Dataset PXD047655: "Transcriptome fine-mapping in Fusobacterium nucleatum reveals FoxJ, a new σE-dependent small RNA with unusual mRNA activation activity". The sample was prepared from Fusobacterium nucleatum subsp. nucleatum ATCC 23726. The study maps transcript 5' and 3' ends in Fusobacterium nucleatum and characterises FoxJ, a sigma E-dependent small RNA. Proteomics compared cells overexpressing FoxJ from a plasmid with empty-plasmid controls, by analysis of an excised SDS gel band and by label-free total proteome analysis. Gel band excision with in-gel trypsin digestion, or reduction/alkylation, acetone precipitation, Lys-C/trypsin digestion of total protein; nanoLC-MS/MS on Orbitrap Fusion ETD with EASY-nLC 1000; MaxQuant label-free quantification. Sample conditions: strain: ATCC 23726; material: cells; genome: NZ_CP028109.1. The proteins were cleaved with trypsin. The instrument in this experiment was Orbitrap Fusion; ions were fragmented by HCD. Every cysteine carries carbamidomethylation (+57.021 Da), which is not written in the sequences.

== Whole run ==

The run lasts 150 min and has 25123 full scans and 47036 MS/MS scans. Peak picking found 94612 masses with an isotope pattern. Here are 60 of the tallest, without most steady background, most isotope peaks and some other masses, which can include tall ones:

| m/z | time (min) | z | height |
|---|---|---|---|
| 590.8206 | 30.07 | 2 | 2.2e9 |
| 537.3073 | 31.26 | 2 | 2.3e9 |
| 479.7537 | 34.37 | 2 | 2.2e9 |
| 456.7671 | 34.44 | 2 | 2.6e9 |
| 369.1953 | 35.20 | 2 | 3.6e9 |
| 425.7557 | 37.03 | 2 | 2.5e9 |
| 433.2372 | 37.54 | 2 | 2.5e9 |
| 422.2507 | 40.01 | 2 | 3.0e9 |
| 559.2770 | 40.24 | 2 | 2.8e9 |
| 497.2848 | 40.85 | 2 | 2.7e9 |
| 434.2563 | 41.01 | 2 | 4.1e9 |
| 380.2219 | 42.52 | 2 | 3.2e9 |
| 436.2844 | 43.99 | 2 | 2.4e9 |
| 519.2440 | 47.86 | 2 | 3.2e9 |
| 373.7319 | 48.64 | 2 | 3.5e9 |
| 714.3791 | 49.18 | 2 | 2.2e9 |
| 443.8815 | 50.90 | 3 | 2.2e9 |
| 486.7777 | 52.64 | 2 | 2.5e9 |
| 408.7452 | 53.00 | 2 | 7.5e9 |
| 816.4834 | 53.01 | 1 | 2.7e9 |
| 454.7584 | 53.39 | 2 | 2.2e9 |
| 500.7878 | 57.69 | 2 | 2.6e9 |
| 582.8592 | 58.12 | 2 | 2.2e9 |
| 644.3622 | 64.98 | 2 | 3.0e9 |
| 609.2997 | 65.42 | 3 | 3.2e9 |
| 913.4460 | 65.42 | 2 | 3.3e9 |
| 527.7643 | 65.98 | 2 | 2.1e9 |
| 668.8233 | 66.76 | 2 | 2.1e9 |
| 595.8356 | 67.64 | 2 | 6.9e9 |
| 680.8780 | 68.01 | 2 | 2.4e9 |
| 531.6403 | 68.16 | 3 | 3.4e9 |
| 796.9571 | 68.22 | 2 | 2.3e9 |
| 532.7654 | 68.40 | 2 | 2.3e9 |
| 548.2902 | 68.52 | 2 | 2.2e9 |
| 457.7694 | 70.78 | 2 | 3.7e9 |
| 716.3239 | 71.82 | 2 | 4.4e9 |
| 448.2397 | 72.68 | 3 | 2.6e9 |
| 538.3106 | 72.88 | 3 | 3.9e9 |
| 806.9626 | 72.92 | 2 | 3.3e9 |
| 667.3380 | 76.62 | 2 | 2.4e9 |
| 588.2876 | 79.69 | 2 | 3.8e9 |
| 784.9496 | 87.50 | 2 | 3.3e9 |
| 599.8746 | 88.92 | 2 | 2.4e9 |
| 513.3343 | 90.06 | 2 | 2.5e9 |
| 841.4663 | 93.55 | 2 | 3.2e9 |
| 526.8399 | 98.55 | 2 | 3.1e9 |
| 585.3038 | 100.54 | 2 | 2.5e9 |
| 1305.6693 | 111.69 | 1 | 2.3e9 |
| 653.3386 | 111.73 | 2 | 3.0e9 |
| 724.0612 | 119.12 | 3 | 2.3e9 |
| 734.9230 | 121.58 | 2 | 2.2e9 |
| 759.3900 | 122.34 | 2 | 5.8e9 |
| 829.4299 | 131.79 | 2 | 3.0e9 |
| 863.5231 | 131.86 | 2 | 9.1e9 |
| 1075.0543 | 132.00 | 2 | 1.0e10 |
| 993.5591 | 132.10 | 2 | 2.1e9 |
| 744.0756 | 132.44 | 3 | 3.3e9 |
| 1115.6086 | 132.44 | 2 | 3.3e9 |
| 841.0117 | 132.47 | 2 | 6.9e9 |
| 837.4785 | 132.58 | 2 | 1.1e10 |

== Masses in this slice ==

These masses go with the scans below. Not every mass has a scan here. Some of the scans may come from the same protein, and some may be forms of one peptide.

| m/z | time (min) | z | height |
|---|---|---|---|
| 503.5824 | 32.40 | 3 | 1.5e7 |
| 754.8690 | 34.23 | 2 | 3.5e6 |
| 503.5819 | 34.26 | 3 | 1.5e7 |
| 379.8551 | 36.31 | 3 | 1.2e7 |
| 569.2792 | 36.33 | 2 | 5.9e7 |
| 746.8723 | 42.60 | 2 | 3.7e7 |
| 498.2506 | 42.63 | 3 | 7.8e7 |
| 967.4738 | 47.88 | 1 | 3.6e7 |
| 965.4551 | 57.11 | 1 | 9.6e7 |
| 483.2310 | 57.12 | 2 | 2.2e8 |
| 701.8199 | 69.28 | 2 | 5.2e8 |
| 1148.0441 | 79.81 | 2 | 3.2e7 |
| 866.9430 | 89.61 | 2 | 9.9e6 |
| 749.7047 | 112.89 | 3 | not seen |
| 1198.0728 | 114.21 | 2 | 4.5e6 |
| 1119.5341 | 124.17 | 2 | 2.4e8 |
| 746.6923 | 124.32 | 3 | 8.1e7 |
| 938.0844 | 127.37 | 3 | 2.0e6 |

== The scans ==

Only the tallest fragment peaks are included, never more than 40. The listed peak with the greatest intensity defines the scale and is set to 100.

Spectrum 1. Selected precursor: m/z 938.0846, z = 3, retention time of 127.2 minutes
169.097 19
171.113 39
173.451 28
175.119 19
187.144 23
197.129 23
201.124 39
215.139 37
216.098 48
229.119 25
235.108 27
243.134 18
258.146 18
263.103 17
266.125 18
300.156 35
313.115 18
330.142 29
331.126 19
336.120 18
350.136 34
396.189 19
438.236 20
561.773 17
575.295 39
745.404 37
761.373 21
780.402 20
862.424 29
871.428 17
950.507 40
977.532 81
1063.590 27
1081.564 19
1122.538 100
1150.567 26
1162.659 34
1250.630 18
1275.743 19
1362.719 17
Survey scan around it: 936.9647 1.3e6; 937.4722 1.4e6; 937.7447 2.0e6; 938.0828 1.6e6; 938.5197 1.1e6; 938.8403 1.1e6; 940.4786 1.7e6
Ions assigned: no assignments
Proposed peptide: unknown

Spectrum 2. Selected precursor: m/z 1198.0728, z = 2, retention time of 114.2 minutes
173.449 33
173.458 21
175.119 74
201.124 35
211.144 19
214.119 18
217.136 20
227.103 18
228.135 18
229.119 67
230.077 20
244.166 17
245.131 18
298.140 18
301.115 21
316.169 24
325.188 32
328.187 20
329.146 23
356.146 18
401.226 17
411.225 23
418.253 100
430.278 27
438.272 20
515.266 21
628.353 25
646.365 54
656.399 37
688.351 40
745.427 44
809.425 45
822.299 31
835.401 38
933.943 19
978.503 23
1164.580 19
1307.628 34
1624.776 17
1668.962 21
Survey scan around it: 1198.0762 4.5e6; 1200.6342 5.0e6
Ions assigned: 175.119 = y1 | 201.124 = a2 | 229.119 = b2 | 328.187 = b3 | 356.146 = internal-PEE | 401.226 = y3-NH3 | 411.225 = b4-H2O | 418.253 = y3 | 515.266 = y4-H2O | 628.353 = y5-H2O | 646.365 = y5
Proposed peptide: VEVTTPEEYMGDIIGDLN(+0.98)SRR
Probability correct: 90%
From: Elongation factor G (fusA, Q8R602)

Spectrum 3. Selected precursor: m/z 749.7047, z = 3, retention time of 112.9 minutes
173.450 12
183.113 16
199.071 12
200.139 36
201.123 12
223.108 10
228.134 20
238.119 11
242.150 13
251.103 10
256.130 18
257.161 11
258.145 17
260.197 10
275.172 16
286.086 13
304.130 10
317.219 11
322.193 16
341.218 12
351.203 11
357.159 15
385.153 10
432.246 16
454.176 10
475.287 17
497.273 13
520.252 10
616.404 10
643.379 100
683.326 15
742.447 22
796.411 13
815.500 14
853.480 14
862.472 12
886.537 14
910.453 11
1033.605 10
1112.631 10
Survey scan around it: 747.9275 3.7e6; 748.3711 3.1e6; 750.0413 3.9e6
Ions assigned: 238.119 = internal-PAS-H2O | 256.130 = internal-PAS | 257.161 = y2-H2O | 258.145 = y2-NH3 | 275.172 = y2 | 322.193 = y6++ | 341.218 = internal-LQV | 475.287 = y4 | 497.273 = internal-PASIQ | 643.379 = y6 | 742.447 = y7 | 853.480 = y8-NH3
Proposed peptide: ATYSWEFSEYLQVPASIQK
Probability correct: 60%
From: Elongation factor G (fusA, Q8R602), if the peptide is right

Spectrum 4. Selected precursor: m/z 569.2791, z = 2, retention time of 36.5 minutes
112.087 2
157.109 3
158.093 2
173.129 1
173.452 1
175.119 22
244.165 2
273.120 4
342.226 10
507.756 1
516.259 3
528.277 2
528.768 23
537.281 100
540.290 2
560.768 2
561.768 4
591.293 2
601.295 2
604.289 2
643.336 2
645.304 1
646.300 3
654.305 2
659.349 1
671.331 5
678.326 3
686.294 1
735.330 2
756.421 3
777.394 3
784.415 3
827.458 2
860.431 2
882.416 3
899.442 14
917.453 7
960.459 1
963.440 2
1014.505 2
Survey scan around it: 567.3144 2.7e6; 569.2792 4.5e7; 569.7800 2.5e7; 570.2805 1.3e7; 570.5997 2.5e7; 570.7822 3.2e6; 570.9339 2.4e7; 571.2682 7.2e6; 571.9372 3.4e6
Ions assigned: 112.087 = imm. R-NH3 | 157.109 = y1-H2O | 158.093 = y1-NH3 | 175.119 = y1 | 273.120 = y2-NH3 | 516.259 = y4-H2O | 537.281 = precursor-CH4SO++ | 540.290 = b6-CH4SO | 560.768 = precursor-NH3++ | 591.293 = y5 | 604.289 = b6 | 671.331 = b7-CH4SO | 678.326 = y6 | 735.330 = b7 | 777.394 = y7 | 784.415 = b8-CH4SO | 860.431 = y8-CH4SO | 899.442 = b9-CH4SO | 917.453 = y9-CH4SO | 963.440 = b9
Proposed peptide: RGM(+15.99)VSGMIDR
Probability correct: 99%
From: Elongation factor G (fusA, Q8R602)

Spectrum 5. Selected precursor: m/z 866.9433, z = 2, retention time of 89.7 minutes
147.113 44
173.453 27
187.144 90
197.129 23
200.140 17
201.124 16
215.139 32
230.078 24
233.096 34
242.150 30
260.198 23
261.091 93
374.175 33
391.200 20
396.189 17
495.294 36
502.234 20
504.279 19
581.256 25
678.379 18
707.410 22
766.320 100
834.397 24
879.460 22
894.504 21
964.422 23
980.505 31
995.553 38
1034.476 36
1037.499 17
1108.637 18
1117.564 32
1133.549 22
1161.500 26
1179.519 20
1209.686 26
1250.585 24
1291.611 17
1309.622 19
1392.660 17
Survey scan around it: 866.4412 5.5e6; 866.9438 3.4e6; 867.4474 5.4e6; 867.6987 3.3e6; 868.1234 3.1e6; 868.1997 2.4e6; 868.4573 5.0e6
Ions assigned: no assignments
Proposed peptide: no reliable match
A peptide near this m/z would explain some peaks: MELQLHTGDIGNYLK, 2+, precursor 866.44. Ions: 147.113 = y1 | 260.198 = y2 | 261.091 = b2 | 374.175 = b3 | 502.234 = b4 | 707.410 = y6 | 879.460 = y8 | 980.505 = y9 | 1117.564 = y10 | 1309.622 = b12

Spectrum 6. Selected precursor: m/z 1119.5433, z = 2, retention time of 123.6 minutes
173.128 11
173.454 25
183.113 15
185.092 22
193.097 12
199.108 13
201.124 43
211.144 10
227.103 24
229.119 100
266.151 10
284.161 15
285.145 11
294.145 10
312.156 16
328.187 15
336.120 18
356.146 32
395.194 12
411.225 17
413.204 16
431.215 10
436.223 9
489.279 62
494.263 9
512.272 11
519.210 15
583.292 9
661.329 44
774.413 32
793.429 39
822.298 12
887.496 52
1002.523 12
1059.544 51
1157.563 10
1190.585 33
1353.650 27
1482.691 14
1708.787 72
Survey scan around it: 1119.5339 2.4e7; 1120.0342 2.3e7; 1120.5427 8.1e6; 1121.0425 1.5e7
Ions assigned: 199.108 = internal-TP | 201.124 = a2 | 227.103 = internal-PE | 229.119 = b2 | 328.187 = b3 | 356.146 = internal-PEE | 411.225 = b4-H2O | 431.215 = internal-EVTT | 489.279 = y4 | 512.272 = b5-H2O | 519.210 = internal-PEEY | 661.329 = y6 | 774.413 = y7 | 887.496 = y8 | 1002.523 = y9 | 1059.544 = y10 | 1190.585 = y11 | 1353.650 = y12 | 1482.691 = y13 | 1708.787 = y15
Proposed peptide: VEVTTPEEYMGDIIGDLNSR
Probability correct: 90%
From: Elongation factor G (fusA, Q8R602)

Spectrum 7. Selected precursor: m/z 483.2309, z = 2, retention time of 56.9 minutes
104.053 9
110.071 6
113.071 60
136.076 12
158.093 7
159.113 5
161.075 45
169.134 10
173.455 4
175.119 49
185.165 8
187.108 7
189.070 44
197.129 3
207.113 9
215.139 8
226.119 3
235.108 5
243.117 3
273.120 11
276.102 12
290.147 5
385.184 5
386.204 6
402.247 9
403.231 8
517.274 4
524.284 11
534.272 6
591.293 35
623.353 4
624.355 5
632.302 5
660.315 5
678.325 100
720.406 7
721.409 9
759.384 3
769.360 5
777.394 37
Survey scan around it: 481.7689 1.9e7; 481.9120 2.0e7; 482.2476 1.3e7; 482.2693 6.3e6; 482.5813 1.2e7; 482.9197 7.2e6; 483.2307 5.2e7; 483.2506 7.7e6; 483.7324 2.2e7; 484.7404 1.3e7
Relative to scan 4, the neutral mass is about 172.10 Da lighter. The peaks in common include scan 4's y1, y5, y6 and y7.
Ions assigned: 104.053 = imm. M | 158.093 = y1-NH3 | 159.113 = internal-VS-CO | 161.075 = a2 | 175.119 = y1 | 187.108 = internal-VS | 189.070 = b2 | 273.120 = y2-NH3 | 276.102 = internal-SGM | 290.147 = y2 | 386.204 = y3-NH3 | 403.231 = y3 | 534.272 = y4 | 591.293 = y5 | 660.315 = y6-H2O | 678.325 = y6 | 759.384 = y7-H2O | 777.394 = y7
Proposed peptide: GMVSGMIDR
Probability correct: 99%
From: Elongation factor G (fusA, Q8R602)

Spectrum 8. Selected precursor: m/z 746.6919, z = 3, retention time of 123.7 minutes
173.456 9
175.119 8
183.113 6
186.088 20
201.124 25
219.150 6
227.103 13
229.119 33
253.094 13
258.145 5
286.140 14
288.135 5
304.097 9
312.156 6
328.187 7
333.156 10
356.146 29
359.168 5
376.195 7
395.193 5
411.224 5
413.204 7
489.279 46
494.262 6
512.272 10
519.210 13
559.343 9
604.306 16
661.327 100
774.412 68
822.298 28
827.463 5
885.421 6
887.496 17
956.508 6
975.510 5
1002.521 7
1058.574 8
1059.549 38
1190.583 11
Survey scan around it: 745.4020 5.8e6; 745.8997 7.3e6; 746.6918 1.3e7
Same neutral mass as scan 6, in a different charge state and at about the same time. Shared peaks include scan 6's b3, y4, y6, y7, y8, y9, y10 and y11.
Ions assigned: 175.119 = y1 | 201.124 = a2 | 227.103 = internal-PE | 229.119 = b2 | 286.140 = internal-GDI | 304.097 = internal-MGD | 328.187 = b3 | 356.146 = internal-PEE | 359.168 = y3-NH3 | 376.195 = y3 | 411.224 = b4-H2O | 489.279 = y4 | 512.272 = b5-H2O | 519.210 = internal-PEEY | 604.306 = y5 | 661.327 = y6 | 774.412 = y7 | 885.421 = b8 | 887.496 = y8 | 1002.521 = y9 | 1059.549 = y10 | 1190.583 = y11
Proposed peptide: VEVTTPEEYMGDIIGDLNSR
Probability correct: 99%
From: Elongation factor G (fusA, Q8R602)

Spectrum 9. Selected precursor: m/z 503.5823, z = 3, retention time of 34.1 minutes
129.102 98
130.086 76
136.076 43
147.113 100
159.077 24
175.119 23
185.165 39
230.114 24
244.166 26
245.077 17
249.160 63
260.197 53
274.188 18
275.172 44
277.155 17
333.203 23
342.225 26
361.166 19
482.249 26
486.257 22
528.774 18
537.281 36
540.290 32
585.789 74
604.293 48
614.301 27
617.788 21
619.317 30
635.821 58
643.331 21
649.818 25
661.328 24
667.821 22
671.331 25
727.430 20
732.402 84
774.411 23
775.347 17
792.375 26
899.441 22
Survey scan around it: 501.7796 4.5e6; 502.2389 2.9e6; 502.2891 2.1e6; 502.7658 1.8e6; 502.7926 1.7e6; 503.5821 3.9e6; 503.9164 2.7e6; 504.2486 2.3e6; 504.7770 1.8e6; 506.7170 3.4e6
Ions assigned: 129.102 = y1-H2O | 130.086 = y1-NH3 | 147.113 = y1 | 275.172 = y3 | 361.166 = b3 | 482.249 = precursor-CH4SO+++ | 540.290 = b6-CH4SO | 604.293 = b6 | 617.788 = b11++ | 661.328 = y6 | 667.821 = y13-H2O++ | 671.331 = b7-CH4SO | 774.411 = y7 | 899.441 = b9-CH4SO
Proposed peptide: RGM(+15.99)VSGMIDRN(+0.98)GAK
Probability correct: 85%
From: Elongation factor G (fusA, Q8R602)

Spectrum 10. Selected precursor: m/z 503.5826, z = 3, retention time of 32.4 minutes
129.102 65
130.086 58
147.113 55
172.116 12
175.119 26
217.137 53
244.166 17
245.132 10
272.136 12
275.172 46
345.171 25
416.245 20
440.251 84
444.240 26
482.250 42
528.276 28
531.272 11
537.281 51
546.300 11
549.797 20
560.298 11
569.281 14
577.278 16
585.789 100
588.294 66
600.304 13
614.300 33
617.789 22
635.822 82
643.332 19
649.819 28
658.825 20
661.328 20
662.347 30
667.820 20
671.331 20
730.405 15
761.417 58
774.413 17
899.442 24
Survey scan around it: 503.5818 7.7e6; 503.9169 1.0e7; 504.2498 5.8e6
The same precursor as scan 9, but 2 min earlier. A modification may sit on another residue here, which would move the fragments between the two sites. The peaks in common include that scan's b11++, y1, y3, y6 and y7.
Ions assigned: 129.102 = y1-H2O | 130.086 = y1-NH3 | 147.113 = y1 | 275.172 = y3 | 345.171 = b3 | 416.245 = a4 | 444.240 = b4 | 482.250 = precursor-CH4SO+++ | 531.272 = b5 | 546.300 = y5 | 560.298 = a6 | 588.294 = b6 | 617.789 = b11++ | 661.328 = y6 | 667.820 = y13-H2O++ | 671.331 = b7-CH4SO | 774.413 = y7 | 899.442 = b9-CH4SO
Proposed peptide: RGMVSGM(+15.99)IDRN(+0.98)GAK
Probability correct: 90%
From: Elongation factor G (fusA, Q8R602)

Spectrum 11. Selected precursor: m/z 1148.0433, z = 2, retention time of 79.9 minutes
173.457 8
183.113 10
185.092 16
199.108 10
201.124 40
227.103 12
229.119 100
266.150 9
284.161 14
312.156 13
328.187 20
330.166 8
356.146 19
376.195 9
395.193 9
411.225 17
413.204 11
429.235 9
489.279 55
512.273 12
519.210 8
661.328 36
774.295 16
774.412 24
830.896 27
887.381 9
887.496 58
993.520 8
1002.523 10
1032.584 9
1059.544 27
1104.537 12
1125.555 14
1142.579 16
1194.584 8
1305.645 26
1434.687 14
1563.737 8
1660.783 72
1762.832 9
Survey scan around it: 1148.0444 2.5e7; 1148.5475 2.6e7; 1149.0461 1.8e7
Ions assigned: no assignments
Proposed peptide: not identified

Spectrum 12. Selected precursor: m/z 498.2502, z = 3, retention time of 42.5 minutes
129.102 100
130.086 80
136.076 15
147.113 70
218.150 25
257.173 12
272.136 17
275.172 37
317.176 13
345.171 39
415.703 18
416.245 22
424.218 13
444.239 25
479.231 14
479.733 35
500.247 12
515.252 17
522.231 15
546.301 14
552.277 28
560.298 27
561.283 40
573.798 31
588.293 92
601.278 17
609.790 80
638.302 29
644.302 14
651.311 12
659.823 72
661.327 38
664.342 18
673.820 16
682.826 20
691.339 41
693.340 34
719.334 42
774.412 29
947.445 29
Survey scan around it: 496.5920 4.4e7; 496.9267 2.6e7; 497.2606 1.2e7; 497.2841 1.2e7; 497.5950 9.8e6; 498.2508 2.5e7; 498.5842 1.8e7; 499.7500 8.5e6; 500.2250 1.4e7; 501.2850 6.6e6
Compared with scan 9, this peptide measures about 16.00 Da lighter. The peaks in common include that scan's y1, y3, y6 and y7. Shifted by that mass, divided by the ion's charge: that scan's b3 to 345.171, b6 to 588.293, b11++ to 609.790.
Ions assigned: 129.102 = y1-H2O | 130.086 = y1-NH3 | 147.113 = y1 | 218.150 = y2 | 272.136 = internal-DR | 275.172 = y3 | 317.176 = a3 | 345.171 = b3 | 416.245 = a4 | 444.239 = b4 | 500.247 = internal-IDRN(+0.98) | 546.301 = y5 | 552.277 = b10++ | 560.298 = a6 | 588.293 = b6 | 601.278 = b11-NH3++ | 609.790 = b11++ | 638.302 = b12++ | 644.302 = y6-NH3 | 659.823 = y13-H2O++ | 661.327 = y6 | 673.820 = b13++ | 691.339 = a7 | 719.334 = b7 | 774.412 = y7 | 947.445 = b9
Proposed peptide: RGMVSGMIDRN(+0.98)GAK
Probability correct: 99%
From: Elongation factor G (fusA, Q8R602)

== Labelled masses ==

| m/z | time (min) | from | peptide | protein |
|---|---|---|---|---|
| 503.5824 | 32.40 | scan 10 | RGMVSGM(+15.99)IDRN(+0.98)GAK | fusA |
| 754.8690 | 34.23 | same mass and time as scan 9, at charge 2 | RGM(+15.99)VSGMIDRN(+0.98)GAK | fusA |
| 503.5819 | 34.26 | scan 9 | RGM(+15.99)VSGMIDRN(+0.98)GAK | fusA |
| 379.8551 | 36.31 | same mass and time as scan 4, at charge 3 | RGM(+15.99)VSGMIDR | fusA |
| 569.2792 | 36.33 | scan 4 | RGM(+15.99)VSGMIDR | fusA |
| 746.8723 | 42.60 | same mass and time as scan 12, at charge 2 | RGMVSGMIDRN(+0.98)GAK | fusA |
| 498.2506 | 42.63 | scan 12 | RGMVSGMIDRN(+0.98)GAK | fusA |
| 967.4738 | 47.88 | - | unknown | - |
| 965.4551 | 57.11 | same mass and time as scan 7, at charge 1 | GMVSGMIDR | fusA |
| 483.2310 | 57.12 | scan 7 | GMVSGMIDR | fusA |
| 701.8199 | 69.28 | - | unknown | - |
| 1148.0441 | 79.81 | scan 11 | unknown | - |
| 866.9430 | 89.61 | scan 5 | unknown | - |
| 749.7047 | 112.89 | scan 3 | ATYSWEFSEYLQVPASIQK (uncertain) | fusA, if the peptide is right |
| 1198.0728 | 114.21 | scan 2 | VEVTTPEEYMGDIIGDLN(+0.98)SRR | fusA |
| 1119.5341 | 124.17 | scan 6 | VEVTTPEEYMGDIIGDLNSR | fusA |
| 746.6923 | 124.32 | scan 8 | VEVTTPEEYMGDIIGDLNSR | fusA |
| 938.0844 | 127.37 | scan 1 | unknown | - |

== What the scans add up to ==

- Scans 2, 4, 6, 7, 8, 9, 10 and 12: 5 peptides of Elongation factor G (fusA, Q8R602). These scans cover residues 608-641 of its 693 residues. Scan 3 may belong here too.